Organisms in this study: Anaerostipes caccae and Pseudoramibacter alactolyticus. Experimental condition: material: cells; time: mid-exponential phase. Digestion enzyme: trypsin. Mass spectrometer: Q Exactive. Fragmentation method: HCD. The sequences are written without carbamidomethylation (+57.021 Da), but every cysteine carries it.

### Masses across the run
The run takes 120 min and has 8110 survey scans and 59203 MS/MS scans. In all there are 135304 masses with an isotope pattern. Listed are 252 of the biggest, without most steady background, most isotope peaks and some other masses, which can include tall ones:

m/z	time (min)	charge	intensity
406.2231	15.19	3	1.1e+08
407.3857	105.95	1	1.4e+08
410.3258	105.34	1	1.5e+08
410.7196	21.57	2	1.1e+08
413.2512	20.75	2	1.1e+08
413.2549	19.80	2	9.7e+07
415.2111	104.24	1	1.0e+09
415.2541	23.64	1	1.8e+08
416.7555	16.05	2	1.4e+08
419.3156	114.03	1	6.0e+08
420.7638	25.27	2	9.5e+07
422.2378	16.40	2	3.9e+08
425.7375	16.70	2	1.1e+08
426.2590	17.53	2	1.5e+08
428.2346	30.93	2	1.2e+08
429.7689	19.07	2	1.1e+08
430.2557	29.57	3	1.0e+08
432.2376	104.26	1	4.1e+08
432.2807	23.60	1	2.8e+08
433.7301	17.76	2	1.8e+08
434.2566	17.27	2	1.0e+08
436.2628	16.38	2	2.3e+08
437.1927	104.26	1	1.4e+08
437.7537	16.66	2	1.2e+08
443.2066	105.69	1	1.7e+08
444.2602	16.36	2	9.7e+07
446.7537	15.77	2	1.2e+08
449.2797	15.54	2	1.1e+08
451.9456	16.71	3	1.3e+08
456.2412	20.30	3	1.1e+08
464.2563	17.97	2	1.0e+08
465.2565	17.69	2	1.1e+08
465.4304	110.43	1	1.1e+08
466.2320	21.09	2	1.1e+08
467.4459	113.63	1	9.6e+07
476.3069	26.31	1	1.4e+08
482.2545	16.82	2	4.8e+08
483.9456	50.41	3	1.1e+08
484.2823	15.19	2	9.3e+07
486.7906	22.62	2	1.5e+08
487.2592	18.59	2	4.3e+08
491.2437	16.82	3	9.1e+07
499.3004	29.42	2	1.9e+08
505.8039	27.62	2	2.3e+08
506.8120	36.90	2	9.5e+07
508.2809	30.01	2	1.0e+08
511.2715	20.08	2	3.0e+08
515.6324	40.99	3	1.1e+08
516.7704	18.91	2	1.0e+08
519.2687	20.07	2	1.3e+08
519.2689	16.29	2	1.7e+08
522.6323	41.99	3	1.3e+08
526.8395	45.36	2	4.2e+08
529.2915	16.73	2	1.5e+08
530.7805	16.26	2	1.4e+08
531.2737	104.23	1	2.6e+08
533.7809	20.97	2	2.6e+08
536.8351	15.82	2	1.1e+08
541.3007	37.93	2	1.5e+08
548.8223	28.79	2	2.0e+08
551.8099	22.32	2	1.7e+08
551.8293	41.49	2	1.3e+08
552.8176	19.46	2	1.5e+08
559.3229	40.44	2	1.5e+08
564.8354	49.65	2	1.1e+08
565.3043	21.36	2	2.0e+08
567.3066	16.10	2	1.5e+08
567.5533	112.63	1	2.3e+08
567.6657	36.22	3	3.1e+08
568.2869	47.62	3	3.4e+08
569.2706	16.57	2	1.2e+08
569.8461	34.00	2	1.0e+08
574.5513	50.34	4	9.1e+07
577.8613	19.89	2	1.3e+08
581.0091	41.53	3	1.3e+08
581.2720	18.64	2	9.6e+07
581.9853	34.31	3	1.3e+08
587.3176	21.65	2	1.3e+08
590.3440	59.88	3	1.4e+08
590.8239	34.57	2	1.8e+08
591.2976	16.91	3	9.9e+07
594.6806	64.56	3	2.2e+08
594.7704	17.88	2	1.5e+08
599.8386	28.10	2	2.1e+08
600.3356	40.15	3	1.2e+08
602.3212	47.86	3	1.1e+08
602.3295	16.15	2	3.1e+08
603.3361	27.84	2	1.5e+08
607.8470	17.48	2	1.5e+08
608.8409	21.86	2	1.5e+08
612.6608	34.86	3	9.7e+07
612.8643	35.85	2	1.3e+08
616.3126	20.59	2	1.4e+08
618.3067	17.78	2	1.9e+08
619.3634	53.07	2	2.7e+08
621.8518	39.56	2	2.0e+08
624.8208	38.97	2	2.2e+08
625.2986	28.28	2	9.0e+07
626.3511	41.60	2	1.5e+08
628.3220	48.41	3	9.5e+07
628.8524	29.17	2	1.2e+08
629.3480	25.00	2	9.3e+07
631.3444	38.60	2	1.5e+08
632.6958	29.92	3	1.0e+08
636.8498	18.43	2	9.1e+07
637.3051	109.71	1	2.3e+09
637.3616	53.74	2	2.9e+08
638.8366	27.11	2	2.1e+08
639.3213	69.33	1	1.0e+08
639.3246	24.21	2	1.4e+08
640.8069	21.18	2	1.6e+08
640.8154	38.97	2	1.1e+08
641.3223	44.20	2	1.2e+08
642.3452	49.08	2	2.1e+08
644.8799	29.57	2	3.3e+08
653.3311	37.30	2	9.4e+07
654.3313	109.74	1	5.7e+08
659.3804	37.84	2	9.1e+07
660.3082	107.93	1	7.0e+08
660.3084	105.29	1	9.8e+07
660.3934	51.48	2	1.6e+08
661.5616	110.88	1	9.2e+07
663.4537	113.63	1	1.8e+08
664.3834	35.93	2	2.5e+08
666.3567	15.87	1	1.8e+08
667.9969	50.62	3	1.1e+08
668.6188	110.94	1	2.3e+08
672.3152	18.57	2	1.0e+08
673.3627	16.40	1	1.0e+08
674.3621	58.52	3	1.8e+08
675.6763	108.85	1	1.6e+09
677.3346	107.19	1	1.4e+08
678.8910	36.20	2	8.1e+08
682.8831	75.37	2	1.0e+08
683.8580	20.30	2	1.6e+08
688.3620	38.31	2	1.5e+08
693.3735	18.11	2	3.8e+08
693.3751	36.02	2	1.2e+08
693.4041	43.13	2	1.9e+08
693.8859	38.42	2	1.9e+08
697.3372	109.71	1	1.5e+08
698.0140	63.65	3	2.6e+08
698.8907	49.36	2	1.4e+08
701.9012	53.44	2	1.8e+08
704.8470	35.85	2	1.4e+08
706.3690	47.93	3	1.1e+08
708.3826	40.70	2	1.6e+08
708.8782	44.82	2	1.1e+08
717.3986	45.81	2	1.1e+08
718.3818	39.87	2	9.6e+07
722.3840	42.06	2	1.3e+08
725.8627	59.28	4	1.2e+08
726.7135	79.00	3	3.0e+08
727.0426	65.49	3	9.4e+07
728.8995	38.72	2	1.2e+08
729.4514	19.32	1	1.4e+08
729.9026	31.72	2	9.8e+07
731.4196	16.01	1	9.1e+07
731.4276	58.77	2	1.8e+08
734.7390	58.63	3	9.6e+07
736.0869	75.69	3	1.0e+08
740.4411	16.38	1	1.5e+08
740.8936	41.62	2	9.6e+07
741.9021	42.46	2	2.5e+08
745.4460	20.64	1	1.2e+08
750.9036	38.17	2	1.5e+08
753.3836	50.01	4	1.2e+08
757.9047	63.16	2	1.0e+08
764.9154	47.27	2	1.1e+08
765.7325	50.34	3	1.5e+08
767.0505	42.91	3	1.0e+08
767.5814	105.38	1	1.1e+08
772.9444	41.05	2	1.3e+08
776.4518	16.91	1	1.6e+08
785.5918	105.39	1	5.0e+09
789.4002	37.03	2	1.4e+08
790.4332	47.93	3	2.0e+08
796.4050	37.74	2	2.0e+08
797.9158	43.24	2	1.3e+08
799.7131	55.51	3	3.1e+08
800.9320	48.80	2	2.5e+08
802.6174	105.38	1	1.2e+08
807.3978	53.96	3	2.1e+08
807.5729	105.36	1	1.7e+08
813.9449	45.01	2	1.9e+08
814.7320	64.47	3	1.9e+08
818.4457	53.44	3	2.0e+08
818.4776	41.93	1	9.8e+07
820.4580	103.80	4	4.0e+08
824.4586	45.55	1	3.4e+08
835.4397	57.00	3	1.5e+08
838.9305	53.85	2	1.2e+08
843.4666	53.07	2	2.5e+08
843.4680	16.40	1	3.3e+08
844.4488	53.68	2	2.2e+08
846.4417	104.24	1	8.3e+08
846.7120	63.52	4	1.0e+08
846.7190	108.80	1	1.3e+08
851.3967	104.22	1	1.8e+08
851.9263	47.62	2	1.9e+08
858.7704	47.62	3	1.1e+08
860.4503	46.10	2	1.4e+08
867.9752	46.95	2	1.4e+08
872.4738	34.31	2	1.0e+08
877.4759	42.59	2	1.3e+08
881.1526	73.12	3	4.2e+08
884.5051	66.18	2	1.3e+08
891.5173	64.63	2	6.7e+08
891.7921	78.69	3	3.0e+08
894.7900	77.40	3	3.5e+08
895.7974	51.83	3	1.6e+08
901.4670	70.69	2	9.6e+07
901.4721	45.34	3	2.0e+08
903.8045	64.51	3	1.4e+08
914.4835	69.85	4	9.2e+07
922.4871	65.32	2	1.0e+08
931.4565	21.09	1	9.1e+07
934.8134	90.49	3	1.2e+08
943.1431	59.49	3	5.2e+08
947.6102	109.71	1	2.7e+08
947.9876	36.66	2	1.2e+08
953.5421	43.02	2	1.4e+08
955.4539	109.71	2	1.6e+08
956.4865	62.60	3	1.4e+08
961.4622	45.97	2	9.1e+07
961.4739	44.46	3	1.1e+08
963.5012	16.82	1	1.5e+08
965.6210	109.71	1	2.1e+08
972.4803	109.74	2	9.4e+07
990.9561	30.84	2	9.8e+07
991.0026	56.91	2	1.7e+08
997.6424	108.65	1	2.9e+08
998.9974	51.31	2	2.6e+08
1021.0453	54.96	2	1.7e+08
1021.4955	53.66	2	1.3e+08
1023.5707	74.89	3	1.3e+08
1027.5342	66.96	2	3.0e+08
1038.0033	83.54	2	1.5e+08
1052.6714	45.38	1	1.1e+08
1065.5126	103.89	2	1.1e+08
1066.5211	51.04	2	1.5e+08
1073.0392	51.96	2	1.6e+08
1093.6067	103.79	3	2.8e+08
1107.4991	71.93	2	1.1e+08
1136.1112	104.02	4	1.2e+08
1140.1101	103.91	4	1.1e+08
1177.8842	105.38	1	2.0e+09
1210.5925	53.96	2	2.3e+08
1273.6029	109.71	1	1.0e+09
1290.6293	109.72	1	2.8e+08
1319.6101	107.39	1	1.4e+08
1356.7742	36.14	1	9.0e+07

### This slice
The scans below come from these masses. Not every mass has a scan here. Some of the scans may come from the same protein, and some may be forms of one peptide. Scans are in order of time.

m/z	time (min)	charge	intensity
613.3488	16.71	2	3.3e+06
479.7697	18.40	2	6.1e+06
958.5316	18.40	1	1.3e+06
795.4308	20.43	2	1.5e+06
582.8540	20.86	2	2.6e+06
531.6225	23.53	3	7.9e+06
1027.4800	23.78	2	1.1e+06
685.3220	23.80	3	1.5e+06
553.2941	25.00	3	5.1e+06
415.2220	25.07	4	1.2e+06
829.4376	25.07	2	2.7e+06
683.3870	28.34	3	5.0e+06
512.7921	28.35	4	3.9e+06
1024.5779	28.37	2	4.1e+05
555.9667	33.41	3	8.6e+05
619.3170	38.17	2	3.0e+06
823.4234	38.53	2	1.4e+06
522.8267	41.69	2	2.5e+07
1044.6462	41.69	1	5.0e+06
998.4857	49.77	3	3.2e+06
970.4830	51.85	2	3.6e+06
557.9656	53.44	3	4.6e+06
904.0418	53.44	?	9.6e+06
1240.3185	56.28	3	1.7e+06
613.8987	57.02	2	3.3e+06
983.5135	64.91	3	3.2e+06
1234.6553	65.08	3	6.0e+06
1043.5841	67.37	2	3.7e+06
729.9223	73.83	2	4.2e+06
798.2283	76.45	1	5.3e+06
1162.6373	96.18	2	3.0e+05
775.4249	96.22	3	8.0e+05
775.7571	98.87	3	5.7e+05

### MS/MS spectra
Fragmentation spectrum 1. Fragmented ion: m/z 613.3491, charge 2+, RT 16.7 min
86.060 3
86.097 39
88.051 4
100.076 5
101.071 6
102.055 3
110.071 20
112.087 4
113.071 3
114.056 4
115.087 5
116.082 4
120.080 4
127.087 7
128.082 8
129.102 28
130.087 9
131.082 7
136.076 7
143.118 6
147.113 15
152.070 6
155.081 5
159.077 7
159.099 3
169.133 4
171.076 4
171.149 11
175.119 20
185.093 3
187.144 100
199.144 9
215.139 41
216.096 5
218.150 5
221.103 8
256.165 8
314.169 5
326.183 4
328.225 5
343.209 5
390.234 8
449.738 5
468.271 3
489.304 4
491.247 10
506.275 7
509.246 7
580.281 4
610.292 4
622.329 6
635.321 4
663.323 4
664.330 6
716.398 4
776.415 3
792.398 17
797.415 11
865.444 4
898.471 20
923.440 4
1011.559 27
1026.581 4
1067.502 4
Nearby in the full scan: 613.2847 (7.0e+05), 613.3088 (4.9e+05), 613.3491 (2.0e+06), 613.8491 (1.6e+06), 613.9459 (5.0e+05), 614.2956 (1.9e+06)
Possible peptides:
1) TILTGNHVTAAK - very strong, 99%
Fragment matches:
L/I immonium	86.097
H immonium	110.071
y1-H2O	129.102
y1-NH3	130.087
TG-CO internal	131.082
y1	147.113
TG internal	159.077
a2	187.144
b2	215.139
y2	218.150
b3	328.225
y4	390.234
y9²⁺	449.738
y5	489.304
y10²⁺	506.275
y8	797.415
y9	898.471
y10	1011.559

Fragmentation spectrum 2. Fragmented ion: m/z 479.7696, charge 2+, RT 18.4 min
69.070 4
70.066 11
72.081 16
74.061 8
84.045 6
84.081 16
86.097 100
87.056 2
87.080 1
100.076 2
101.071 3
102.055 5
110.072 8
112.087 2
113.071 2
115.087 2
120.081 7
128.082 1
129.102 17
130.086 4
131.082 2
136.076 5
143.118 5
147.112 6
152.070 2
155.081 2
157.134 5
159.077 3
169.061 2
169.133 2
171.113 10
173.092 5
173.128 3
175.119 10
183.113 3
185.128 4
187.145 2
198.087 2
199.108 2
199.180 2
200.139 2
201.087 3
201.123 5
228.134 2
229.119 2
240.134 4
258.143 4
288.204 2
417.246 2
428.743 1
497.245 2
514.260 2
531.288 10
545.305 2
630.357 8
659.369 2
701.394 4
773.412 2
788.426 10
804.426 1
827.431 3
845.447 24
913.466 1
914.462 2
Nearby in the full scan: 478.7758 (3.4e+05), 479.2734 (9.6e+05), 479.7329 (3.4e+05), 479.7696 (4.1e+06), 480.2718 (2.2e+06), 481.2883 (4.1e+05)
Possible peptides:
1) IGSAVNLER - very strong, 99%
Fragment matches:
V immonium	72.081
E-H2O immonium	84.045
L/I immonium	86.097
N immonium	87.056
E immonium	102.055
R-NH3 immonium	112.087
SA-CO internal	131.082
a2	143.118
SA internal	159.077
b2	171.113
y1	175.119
NL-CO internal	200.139
NL internal	228.134
b3-H2O	240.134
b3	258.143
y3	417.246
y4-NH3	514.260
y4	531.288
y5	630.357
y6	701.394
y7	788.426
y8-H2O	827.431
y8	845.447

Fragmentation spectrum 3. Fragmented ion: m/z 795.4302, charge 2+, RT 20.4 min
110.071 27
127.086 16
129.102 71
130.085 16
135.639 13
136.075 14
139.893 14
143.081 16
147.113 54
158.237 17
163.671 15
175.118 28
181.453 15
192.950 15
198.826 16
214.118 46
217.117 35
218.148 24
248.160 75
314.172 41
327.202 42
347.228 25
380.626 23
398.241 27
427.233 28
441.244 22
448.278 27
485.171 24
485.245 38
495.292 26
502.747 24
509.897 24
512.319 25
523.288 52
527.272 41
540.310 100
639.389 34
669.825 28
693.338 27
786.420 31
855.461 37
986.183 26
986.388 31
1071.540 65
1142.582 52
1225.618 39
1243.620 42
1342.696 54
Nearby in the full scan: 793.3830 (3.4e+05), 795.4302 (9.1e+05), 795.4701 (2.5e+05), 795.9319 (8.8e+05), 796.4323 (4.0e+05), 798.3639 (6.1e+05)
Possible peptides:
1) NRVDTLGVSEATVTK - very strong, 99%
Fragment matches:
y1-H2O	129.102
y1-NH3	130.085
y1	147.113
y2	248.160
y3	347.228
y4	448.278
b4	485.245
b10-H2O²⁺	527.272
precursor-H2O²⁺	786.420
b8	855.461
b10	1071.540
b11	1142.582
b12-H2O	1225.618
b12	1243.620
b13	1342.696

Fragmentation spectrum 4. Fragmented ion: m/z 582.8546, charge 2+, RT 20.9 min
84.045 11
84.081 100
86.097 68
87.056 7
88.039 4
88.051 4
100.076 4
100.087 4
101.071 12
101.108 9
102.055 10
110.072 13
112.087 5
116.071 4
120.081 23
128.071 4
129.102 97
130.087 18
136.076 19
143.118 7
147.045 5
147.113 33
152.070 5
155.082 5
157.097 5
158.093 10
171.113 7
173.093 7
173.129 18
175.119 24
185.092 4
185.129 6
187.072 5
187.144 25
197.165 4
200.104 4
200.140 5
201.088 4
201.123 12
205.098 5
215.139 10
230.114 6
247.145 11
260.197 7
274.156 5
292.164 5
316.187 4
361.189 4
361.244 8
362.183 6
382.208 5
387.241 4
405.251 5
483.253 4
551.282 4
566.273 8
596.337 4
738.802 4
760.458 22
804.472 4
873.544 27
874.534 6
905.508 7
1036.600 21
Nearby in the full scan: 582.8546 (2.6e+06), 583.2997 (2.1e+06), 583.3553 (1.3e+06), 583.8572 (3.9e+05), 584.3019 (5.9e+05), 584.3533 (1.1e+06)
Possible peptides:
1) KYLGQTITIK - very strong, 99%
Fragment matches:
Q-NH3 immonium	84.045
K-NH3 immonium	84.081
L/I immonium	86.097
Q immonium	101.071
a1	101.108
y1-H2O	129.102
y1-NH3	130.087
Y immonium	136.076
y1	147.113
y2	260.197
b2-H2O	274.156
b2	292.164
TIT internal	316.187
y3	361.244
b3-H2O	387.241
b3	405.251
y7	760.458
b7	804.472
y8	873.544
b8	905.508
y9	1036.600

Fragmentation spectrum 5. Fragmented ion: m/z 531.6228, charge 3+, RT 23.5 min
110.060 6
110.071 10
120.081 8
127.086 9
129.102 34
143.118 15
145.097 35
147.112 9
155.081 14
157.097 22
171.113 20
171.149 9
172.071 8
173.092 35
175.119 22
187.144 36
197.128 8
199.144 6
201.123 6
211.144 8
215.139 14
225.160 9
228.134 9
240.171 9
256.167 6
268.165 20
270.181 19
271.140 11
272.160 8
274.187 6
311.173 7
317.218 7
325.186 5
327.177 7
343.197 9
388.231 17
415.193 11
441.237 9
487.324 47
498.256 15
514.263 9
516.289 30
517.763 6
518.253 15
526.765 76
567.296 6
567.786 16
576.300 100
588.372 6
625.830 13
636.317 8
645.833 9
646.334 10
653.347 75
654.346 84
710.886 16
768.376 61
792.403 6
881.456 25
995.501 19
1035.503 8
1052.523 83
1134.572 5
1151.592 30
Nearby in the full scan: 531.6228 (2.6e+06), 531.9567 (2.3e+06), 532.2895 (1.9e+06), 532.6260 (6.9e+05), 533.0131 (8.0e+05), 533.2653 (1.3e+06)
Possible peptides:
1) ATIGVVGNLDHQNVR - very strong, 99%
Fragment matches:
H immonium	110.071
GV-CO internal	129.102
IG-CO internal	143.118
a2	145.097
b2-H2O	155.081
GV internal	157.097
IG internal	171.113
VV-CO internal	171.149
GN internal	172.071
b2	173.092
y1	175.119
TI-CO internal	187.144
TI-H2O internal	197.128
VV internal	199.144
TI internal	215.139
NL internal	228.134
GVV internal	256.167
b3-H2O	268.165
IGV internal	270.181
VGN internal	271.140
TIG internal	272.160
y2	274.187
b4-H2O	325.186
y5²⁺	327.177
b4	343.197
y3	388.231
y7²⁺	441.237
y8²⁺	498.256
y4	516.289
y9-H2O²⁺	517.763
y9-NH3²⁺	518.253
y9²⁺	526.765
y10-H2O²⁺	567.296
y10-NH3²⁺	567.786
y10²⁺	576.300
y11²⁺	625.830
y5-NH3	636.317
y12-NH3²⁺	645.833
y12-NH3²⁺ 13C	646.334
y5	653.347
y12²⁺	654.346
y13²⁺	710.886
y6	768.376
y7	881.456
y8	995.501
y9-NH3	1035.503
y9	1052.523
y10-NH3	1134.572
y10	1151.592

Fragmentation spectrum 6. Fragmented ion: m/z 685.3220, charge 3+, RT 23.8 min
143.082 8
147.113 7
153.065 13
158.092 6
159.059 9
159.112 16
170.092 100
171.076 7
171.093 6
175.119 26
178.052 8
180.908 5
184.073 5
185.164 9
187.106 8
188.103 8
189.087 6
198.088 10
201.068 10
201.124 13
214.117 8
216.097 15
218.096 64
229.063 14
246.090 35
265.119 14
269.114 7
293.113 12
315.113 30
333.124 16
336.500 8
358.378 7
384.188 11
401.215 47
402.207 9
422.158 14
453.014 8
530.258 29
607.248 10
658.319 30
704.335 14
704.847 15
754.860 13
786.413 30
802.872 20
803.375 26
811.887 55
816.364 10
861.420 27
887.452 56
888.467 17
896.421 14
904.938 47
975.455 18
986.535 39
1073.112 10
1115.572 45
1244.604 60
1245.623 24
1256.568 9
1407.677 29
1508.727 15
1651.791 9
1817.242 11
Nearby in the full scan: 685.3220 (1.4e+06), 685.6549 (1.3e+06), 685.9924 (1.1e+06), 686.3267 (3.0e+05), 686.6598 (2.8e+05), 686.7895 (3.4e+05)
Possible peptides:
1) NMSVNTYEEVTKQEPER - very strong, 99%
Fragment matches:
y1-NH3	158.092
SV-CO internal	159.112
y1	175.119
SV internal	187.106
NT-CO internal	188.103
NT-H2O internal	198.088
VT internal	201.124
VN internal	214.117
NT internal	216.097
a2	218.096
b2-NH3	229.063
b2	246.090
TY internal	265.119
YE internal	293.113
b3-H2O	315.113
b3	333.124
y3-NH3	384.188
y3	401.215
YEE internal	422.158
y4	530.258
y5	658.319
y11²⁺	704.335
y12²⁺	754.860
y6	786.413
y13-H2O²⁺	802.872
y13-NH3²⁺	803.375
y13²⁺	811.887
y14²⁺	861.420
y7	887.452
y15-NH3²⁺	896.421
y15²⁺	904.938
y8	986.535
y9	1115.572
y10	1244.604
y11	1407.677
y12	1508.727

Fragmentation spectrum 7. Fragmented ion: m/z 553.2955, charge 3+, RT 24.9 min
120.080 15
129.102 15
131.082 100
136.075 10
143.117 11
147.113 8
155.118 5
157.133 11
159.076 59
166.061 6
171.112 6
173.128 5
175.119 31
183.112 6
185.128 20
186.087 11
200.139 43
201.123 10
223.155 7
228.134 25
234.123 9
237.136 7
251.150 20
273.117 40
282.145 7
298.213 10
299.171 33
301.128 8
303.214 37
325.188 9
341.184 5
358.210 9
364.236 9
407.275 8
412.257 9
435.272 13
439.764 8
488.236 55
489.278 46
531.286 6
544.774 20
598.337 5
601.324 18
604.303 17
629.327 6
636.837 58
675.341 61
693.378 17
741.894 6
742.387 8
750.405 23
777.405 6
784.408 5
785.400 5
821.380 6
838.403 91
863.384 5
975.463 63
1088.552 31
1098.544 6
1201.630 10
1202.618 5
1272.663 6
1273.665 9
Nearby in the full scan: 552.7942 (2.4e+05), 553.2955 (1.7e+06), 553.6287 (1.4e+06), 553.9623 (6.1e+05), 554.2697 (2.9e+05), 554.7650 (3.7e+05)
Possible peptides:
1) SANIALLHYADGEKR - very strong, 99%
Fragment matches:
a2	131.082
Y immonium	136.075
IA-CO internal	157.133
b2	159.076
y1	175.119
IA internal	185.128
AN internal	186.087
NI-CO internal	200.139
LH-CO internal	223.155
NI internal	228.134
LH internal	251.150
b3	273.117
IAL internal	298.213
ANI internal	299.171
HY internal	301.128
y2	303.214
LLH internal	364.236
NIAL internal	412.257
ALLH internal	435.272
y8²⁺	488.236
y4	489.278
y9²⁺	544.774
y10²⁺	601.324
y5	604.303
y11²⁺	636.837
y6	675.341
y12²⁺	693.378
y13-NH3²⁺	741.894
b14²⁺	742.387
y13²⁺	750.405
y14-NH3²⁺	777.405
y7-NH3	821.380
y7	838.403
y8	975.463
y9	1088.552
y10	1201.630
y11	1272.663

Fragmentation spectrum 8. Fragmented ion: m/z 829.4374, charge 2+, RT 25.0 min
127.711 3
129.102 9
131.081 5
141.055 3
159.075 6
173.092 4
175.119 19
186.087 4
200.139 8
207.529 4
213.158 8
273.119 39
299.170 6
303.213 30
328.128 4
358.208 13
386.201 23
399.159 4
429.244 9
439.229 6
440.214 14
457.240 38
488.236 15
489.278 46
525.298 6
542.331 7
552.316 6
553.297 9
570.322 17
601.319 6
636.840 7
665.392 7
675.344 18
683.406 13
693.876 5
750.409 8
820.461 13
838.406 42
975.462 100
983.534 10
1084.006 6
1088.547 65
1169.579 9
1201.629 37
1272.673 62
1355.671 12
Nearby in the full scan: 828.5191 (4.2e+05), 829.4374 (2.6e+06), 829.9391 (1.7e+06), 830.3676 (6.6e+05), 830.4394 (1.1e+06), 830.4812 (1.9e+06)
The same neutral mass as scan 7, in a different charge state and at about the same time. Shared peaks include that scan's y8, y8²⁺, y9, y10, y10²⁺, y11, y11²⁺ and y13²⁺.
Possible peptides:
1) SANIALLHYADGEKR - very strong, 99%
Fragment matches:
a2	131.081
b2	159.075
y1	175.119
AN internal	186.087
b3	273.119
ANI internal	299.170
y2	303.213
a4	358.208
b4	386.201
a5	429.244
b5-H2O	439.229
b5-NH3	440.214
b5	457.240
y8²⁺	488.236
y4	489.278
a6	542.331
b6-H2O	552.316
b6-NH3	553.297
b6	570.322
y10²⁺	601.319
y11²⁺	636.840
b7-H2O	665.392
y6	675.344
b7	683.406
y13²⁺	750.409
b8	820.461
y7	838.406
y8	975.462
b9	983.534
y9	1088.547
b11	1169.579
y10	1201.629
y11	1272.673
b13	1355.671

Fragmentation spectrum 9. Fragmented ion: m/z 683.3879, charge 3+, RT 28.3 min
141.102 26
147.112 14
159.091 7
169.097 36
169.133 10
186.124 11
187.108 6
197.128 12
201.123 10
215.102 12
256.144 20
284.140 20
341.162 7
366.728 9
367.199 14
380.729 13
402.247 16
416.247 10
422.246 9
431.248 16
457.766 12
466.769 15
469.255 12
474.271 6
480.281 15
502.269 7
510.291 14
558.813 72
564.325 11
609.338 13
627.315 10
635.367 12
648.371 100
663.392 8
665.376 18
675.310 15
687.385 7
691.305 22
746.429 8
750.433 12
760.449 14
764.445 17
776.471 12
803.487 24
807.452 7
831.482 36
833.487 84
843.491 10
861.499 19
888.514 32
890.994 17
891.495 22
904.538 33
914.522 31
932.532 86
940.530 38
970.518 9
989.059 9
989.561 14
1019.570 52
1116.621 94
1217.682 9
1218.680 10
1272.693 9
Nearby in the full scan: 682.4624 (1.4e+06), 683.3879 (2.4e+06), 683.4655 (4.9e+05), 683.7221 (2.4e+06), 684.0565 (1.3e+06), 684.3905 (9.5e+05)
Possible peptides:
1) APVGRPGPVTPWGKPALGYK - very strong, 99%
Fragment matches:
a2	141.102
y1	147.112
W immonium	159.091
b2	169.097
PV-CO internal	169.133
GK internal	186.124
PV internal	197.128
VT internal	201.123
PW-CO internal	256.144
PW internal	284.140
PWG internal	341.162
y3	367.199
b9²⁺	416.247
b10-H2O²⁺	457.766
b10²⁺	466.769
PWGK internal	469.255
y4	480.281
PALGY internal	502.269
y9²⁺	510.291
y10²⁺	558.813
PVGRPG internal	564.325
y11²⁺	609.338
b7	635.367
y6	648.371
y7	776.471
a9	803.487
b9	831.482
y8	833.487
y17²⁺	890.994
y17²⁺ 13C	891.495
a10	904.538
b10-H2O	914.522
b10	932.532
y18²⁺	940.530
y19²⁺	989.059
y19²⁺ 13C	989.561
y9	1019.570
y10	1116.621
y11	1217.682
y11 13C	1218.680
b13	1272.693

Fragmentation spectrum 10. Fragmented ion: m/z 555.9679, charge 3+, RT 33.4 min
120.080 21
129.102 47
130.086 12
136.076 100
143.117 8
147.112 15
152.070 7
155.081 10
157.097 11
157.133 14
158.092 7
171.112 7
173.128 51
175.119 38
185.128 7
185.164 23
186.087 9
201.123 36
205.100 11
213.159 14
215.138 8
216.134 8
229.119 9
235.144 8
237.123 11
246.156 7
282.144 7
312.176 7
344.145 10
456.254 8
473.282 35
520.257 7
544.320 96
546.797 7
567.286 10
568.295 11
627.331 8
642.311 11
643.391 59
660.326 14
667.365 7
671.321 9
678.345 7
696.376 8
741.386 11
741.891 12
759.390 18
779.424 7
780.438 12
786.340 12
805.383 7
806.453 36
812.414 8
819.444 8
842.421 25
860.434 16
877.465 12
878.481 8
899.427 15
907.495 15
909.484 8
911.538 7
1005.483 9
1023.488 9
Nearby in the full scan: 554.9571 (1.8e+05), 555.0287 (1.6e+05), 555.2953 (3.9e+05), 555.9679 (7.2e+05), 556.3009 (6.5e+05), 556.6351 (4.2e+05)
Possible peptides:
1) SISKEDVTYVANLAR - very strong, 99%
Fragment matches:
Y immonium	136.076
VA-CO internal	143.117
LA-CO internal	157.133
y1-NH3	158.092
VA internal	171.112
a2	173.128
y1	175.119
LA internal	185.128
AN internal	186.087
b2	201.123
SK internal	216.134
y2	246.156
EDV internal	344.145
y4-NH3	456.254
y4	473.282
y5	544.320
b6-H2O	642.311
y6	643.391
b6	660.326
b7-H2O	741.386
b7	759.390
y7	806.453
b8-H2O	842.421
b8	860.434
y8	907.495
b9-H2O	1005.483
b9	1023.488

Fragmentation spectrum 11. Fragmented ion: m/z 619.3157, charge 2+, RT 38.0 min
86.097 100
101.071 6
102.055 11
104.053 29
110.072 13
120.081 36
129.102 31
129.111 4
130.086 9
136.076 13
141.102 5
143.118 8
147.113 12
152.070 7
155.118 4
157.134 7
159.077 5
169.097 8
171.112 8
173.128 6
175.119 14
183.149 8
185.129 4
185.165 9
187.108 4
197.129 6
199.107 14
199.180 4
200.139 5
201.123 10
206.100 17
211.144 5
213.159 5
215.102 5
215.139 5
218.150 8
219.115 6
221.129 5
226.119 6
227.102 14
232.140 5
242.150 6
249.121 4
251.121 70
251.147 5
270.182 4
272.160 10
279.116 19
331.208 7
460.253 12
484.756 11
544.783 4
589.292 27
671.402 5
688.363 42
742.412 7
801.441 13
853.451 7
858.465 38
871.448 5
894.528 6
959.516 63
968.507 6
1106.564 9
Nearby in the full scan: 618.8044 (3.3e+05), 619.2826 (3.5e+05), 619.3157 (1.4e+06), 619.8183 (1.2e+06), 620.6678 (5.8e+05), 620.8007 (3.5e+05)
Possible peptides:
1) MFTGLVEEVGR - very strong, 99%
Fragment matches:
L/I immonium	86.097
E immonium	102.055
M immonium	104.053
F immonium	120.081
GL-CO internal	143.118
TG internal	159.077
GL internal	171.112
y1	175.119
LV-CO internal	185.165
LV internal	213.159
FT-CO internal	221.129
y2	232.140
FT internal	249.121
a2	251.121
GLV internal	270.182
TGL internal	272.160
b2	279.116
y3	331.208
y4	460.253
y5	589.292
y6	688.363
y7	801.441
y8	858.465
y9	959.516

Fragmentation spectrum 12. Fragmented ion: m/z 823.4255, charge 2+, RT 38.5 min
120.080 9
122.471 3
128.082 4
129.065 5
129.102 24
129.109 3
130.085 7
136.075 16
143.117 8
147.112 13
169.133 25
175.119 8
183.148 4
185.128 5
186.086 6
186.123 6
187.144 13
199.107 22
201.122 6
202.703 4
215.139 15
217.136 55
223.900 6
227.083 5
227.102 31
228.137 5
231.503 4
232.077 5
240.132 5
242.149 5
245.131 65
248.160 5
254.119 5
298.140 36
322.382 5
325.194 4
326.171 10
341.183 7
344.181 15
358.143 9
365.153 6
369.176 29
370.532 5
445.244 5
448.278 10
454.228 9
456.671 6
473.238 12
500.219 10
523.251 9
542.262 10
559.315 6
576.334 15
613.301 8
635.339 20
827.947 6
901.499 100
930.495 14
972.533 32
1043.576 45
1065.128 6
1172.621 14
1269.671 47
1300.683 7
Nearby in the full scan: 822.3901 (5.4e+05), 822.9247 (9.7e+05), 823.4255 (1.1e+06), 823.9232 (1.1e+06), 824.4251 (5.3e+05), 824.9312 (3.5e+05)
Possible peptides:
1) LMMPEAAPEVQSITK isolated at M+1 - very strong, 99%
Fragment matches:
y1-H2O	129.102
y1-NH3	130.085
y1	147.112
IT-CO internal	187.144
PE-CO internal	199.107
SI internal	201.122
IT internal	215.139
a2	217.136
PE internal	227.102
AAP internal	240.132
b2	245.131
y2	248.160
PEA internal	298.140
PEV internal	326.171
MPE internal	358.143
PEAA internal	369.176
y4	448.278
PEVQ internal	454.228
y5-NH3	559.315
y5	576.334
y12²⁺	635.339
y8	901.499
y9	972.533
y10	1043.576
y11	1172.621
y12	1269.671

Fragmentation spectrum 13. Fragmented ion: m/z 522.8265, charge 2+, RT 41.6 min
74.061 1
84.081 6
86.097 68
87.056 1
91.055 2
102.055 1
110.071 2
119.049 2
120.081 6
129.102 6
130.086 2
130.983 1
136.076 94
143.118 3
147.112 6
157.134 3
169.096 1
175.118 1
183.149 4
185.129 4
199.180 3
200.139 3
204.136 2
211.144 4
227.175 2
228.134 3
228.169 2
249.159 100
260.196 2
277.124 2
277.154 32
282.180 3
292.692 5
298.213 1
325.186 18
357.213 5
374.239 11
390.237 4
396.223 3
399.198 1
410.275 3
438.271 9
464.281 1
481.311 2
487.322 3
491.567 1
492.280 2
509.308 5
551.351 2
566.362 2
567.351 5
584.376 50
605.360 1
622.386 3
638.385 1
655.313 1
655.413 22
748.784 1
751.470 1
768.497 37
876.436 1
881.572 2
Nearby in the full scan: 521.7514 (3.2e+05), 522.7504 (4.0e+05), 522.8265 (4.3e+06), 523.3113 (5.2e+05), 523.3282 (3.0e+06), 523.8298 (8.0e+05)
Possible peptides:
1) YILAPLNLK - very strong, 99%
Fragment matches:
K-NH3 immonium	84.081
L/I immonium	86.097
N immonium	87.056
y1-H2O	129.102
y1-NH3	130.086
Y immonium	136.076
y1	147.112
LA-CO internal	157.134
AP internal	169.096
PL-CO internal	183.149
LA internal	185.129
IL-CO internal	199.180
LN-CO internal	200.139
PL internal	211.144
IL internal	227.175
LN internal	228.134
a2	249.159
y2	260.196
b2	277.154
LAP internal	282.180
y5²⁺	292.692
ILA internal	298.213
PLN internal	325.186
y3-NH3	357.213
y3	374.239
b3	390.237
APLN internal	396.223
PLNL internal	438.271
y4	487.322
y5-NH3	567.351
y5	584.376
y6-NH3	638.385
y6	655.413
y7-NH3	751.470
y7	768.497
y8	881.572

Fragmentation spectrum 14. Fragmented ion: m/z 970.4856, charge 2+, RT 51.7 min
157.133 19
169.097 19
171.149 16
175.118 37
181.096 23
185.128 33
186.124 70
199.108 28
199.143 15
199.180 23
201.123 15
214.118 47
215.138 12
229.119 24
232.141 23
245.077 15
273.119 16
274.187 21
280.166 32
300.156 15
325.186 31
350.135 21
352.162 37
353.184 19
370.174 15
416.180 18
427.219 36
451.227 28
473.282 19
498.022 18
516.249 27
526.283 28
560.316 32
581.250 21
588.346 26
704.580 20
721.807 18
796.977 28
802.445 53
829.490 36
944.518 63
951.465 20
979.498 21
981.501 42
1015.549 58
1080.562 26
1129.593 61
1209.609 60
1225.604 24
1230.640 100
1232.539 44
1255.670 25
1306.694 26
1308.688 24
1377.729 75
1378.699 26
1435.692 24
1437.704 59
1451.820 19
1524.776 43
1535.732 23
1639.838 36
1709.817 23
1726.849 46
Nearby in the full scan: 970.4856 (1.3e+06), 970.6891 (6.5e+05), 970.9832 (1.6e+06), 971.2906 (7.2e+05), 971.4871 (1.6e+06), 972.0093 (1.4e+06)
Possible peptides:
1) NVSDFFTNADQITNVVR - strong, 90%
Fragment matches:
y1	175.118
a2	186.124
b2	214.118
y2	274.187
SDF internal	350.135
b4	416.180
y5	588.346
y7	829.490
y8	944.518
y9	1015.549
y10	1129.593
y11	1230.640
y12	1377.729
y13	1524.776
y15-NH3	1709.817
y15	1726.849

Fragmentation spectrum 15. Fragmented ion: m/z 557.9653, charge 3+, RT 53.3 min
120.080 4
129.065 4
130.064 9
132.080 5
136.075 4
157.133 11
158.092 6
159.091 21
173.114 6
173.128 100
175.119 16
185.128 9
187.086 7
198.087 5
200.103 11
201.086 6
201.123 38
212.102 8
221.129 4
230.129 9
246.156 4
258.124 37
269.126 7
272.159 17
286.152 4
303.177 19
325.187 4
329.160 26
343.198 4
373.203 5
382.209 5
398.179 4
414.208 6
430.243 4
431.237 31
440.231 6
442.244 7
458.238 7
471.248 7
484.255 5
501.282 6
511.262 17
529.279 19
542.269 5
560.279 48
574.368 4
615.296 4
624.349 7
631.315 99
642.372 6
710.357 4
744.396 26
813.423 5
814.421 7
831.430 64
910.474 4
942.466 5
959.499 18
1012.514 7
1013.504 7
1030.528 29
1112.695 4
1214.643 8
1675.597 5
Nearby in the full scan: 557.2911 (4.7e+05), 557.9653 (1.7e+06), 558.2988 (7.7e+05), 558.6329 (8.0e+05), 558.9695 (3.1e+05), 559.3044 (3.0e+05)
Possible peptides: no peptide assigned

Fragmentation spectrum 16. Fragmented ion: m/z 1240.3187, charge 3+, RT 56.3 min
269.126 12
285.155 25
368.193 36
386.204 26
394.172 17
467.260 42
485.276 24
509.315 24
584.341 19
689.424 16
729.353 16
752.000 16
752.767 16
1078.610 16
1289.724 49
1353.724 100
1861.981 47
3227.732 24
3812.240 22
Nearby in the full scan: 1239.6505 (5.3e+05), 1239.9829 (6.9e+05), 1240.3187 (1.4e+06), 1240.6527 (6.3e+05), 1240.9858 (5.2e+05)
Possible peptides:
1) VGQTVVSGADADIVVGNCLPLANIPVGTM[Oxidation]VHNIELK isolated at M+2 - weak, 40%
2) VGQTVVSGADADIVVGNCLPLANIPVGTMVH[Oxidation]NIELK isolated at M+2 - very weak, 5%
Fragment matches, assuming the first:
b3	285.155
b4-H2O	368.193
b4	386.204
b5-H2O	467.260
b5	485.276
b6	584.341
y12-CH4SO	1289.724
y12	1353.724

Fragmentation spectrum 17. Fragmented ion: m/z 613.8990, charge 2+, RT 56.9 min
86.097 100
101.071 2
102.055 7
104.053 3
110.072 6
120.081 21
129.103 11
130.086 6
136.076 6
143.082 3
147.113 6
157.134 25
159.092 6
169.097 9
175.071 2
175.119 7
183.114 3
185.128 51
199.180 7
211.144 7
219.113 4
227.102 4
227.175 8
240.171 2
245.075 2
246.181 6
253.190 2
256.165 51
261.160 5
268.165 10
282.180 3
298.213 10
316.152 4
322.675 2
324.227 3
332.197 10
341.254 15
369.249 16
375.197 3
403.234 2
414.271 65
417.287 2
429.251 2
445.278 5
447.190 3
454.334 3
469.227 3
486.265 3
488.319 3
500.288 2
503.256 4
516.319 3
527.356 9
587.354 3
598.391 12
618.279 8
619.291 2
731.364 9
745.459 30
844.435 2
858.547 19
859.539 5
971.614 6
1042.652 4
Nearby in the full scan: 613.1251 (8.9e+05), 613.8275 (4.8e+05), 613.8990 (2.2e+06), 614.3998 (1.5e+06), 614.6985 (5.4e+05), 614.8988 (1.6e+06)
Possible peptides:
1) LAALLFAIPAVK - very strong, 99%
Fragment matches:
L/I immonium	86.097
F immonium	120.081
y1-H2O	129.103
y1-NH3	130.086
AA internal	143.082
y1	147.113
a2	157.134
PA internal	169.097
b2	185.128
LL-CO internal	199.180
IP internal	211.144
FA internal	219.113
LL internal	227.175
y2	246.181
b3	256.165
LF internal	261.160
PAV internal	268.165
AIP internal	282.180
ALL internal	298.213
LFA internal	332.197
a4	341.254
b4	369.249
y4	414.271
FAIP internal	429.251
ALLF internal	445.278
y5	527.356
y6	598.391
y7	745.459
y8	858.547

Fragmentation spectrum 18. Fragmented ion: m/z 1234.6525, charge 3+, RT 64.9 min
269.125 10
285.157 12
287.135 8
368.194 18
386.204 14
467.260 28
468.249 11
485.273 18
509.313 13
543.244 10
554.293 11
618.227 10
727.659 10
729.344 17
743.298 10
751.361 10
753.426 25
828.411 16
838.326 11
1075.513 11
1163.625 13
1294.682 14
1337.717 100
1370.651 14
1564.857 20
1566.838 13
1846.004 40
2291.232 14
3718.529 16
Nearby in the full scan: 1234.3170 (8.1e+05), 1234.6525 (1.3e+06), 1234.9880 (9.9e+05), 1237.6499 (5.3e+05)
Possible peptides:
1) VGQTVVSGADADIVVGNCLPLANIPVGTMVHNIELK isolated at M+1 - weak, 55%
2) VGQTVVSGADADIVVGN[Deamidated]CLPLANIPVGTMVHNIELK - very weak, 5%
Fragment matches, assuming the first:
GQT-H2O internal	269.125
b3	285.157
GQT internal	287.135
b4-H2O	368.194
b4	386.204
b5-H2O	467.260
b5-NH3	468.249
b5	485.273
y6	753.426
y12	1337.717
y14	1564.857

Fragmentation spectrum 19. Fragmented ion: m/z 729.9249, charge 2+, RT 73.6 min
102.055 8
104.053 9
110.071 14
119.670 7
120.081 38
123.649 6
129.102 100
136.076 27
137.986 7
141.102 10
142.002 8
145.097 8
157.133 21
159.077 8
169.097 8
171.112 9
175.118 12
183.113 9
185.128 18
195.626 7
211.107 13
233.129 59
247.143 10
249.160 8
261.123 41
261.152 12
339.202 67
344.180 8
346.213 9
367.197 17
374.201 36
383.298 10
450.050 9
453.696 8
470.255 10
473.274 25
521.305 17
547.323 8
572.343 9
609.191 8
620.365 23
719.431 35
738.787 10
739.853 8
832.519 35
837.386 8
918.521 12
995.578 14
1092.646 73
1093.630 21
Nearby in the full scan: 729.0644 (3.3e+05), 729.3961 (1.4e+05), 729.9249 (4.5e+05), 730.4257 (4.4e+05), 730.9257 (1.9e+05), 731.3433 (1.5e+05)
Possible peptides: not identified

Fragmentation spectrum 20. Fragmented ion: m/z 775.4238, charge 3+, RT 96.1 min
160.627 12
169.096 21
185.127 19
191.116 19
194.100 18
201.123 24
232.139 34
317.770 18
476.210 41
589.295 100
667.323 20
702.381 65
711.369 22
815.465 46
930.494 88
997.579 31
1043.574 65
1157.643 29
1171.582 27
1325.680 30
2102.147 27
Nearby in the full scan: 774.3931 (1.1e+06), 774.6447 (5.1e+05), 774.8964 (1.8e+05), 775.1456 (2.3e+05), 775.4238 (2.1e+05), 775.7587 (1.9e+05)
Possible peptides:
1) AIPAVEAATALCLLDLILEDGR - strong, 90%
Fragment matches:
PA internal	169.096
b2	185.127
y2	232.139
y4	476.210
y5	589.295
y6	702.381
y7	815.465
y8	930.494
y9	1043.574

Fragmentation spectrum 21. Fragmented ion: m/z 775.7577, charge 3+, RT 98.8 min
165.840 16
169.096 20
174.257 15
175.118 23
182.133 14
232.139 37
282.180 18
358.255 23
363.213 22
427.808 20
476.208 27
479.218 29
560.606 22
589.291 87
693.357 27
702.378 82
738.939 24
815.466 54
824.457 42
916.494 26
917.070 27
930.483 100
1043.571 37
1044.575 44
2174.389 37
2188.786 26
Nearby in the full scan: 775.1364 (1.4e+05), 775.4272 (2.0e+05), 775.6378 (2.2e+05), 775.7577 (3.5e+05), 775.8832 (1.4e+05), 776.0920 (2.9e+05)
Possible peptides:
1) AIPAVEAATALCLLDLILEDGR isolated at M+1 - strong, 90%
Fragment matches:
PA internal	169.096
y1	175.118
y2	232.139
b3	282.180
y4	476.208
y5	589.291
y6	702.378
y7	815.466
b9	824.457
y8	930.483
y9	1043.571
y9 13C	1044.575

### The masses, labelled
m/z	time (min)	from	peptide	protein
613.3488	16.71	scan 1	TILTGNHVTAAK	secD
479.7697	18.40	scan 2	IGSAVNLER	ribE
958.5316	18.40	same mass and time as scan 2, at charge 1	IGSAVNLER	ribE
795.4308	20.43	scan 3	NRVDTLGVSEATVTK	secD
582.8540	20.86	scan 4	KYLGQTITIK	secD
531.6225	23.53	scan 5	ATIGVVGNLDHQNVR	rplB
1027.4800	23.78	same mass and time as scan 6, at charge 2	NMSVNTYEEVTKQEPER	rplB
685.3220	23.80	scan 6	NMSVNTYEEVTKQEPER	rplB
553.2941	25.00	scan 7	SANIALLHYADGEKR	rplB
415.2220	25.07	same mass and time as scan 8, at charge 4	SANIALLHYADGEKR	rplB
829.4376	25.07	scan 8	SANIALLHYADGEKR	rplB
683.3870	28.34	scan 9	APVGRPGPVTPWGKPALGYK	rplB
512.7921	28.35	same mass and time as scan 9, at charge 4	APVGRPGPVTPWGKPALGYK	rplB
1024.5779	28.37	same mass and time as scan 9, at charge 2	APVGRPGPVTPWGKPALGYK	rplB
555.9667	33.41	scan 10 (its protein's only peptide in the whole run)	SISKEDVTYVANLAR	gatC (rests on one peptide)
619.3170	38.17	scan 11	MFTGLVEEVGR	ribE
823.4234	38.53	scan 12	LMMPEAAPEVQSITK isolated at M+1	ribE
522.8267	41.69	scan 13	YILAPLNLK	rplB
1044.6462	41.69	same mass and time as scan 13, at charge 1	YILAPLNLK	rplB
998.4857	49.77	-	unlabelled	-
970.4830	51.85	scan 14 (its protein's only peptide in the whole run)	NVSDFFTNADQITNVVR	Uncharacterized protein (E6MEY7) (rests on one peptide)
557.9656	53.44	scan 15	unlabelled	-
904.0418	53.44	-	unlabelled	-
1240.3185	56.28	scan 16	VGQTVVSGADADIVVGNCLPLANIPVGTM[Oxidation]VHNIELK isolated at M+2 (only a guess)	rplB, if the peptide is right
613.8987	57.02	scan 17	LAALLFAIPAVK	aroC
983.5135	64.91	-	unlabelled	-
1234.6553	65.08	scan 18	VGQTVVSGADADIVVGNCLPLANIPVGTMVHNIELK isolated at M+1 (uncertain)	rplB, if the peptide is right
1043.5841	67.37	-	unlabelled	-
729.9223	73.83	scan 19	unlabelled	-
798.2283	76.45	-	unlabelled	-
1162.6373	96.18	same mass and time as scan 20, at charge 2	AIPAVEAATALCLLDLILEDGR	aroC
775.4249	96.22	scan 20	AIPAVEAATALCLLDLILEDGR	aroC
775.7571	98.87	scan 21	AIPAVEAATALCLLDLILEDGR isolated at M+1	aroC

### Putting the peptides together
- Scans 1, 3 and 4: 3 peptides of Protein translocase subunit SecD (secD, E6MEH6). These scans cover residues 84-98, 136-147 and 180-189 of its 420 residues.
- Scans 2, 11 and 12: 3 peptides of Riboflavin synthase (ribE, E6MEE3). These scans cover residues 1-11, 77-85 and 192-206 of its 214 residues.
- Scans 5, 6, 7, 8, 9 and 13: 5 peptides of Large ribosomal subunit protein uL2 (rplB, E6MHM3). These scans cover residues 15-31, 88-111, 190-204 and 239-258 of its 277 residues. Scans 16 and 18 may belong here too.
- Scans 17, 20 and 21: 2 peptides of Chorismate synthase (aroC, E6ME64). These scans cover residues 237-248 and 340-361 of its 361 residues.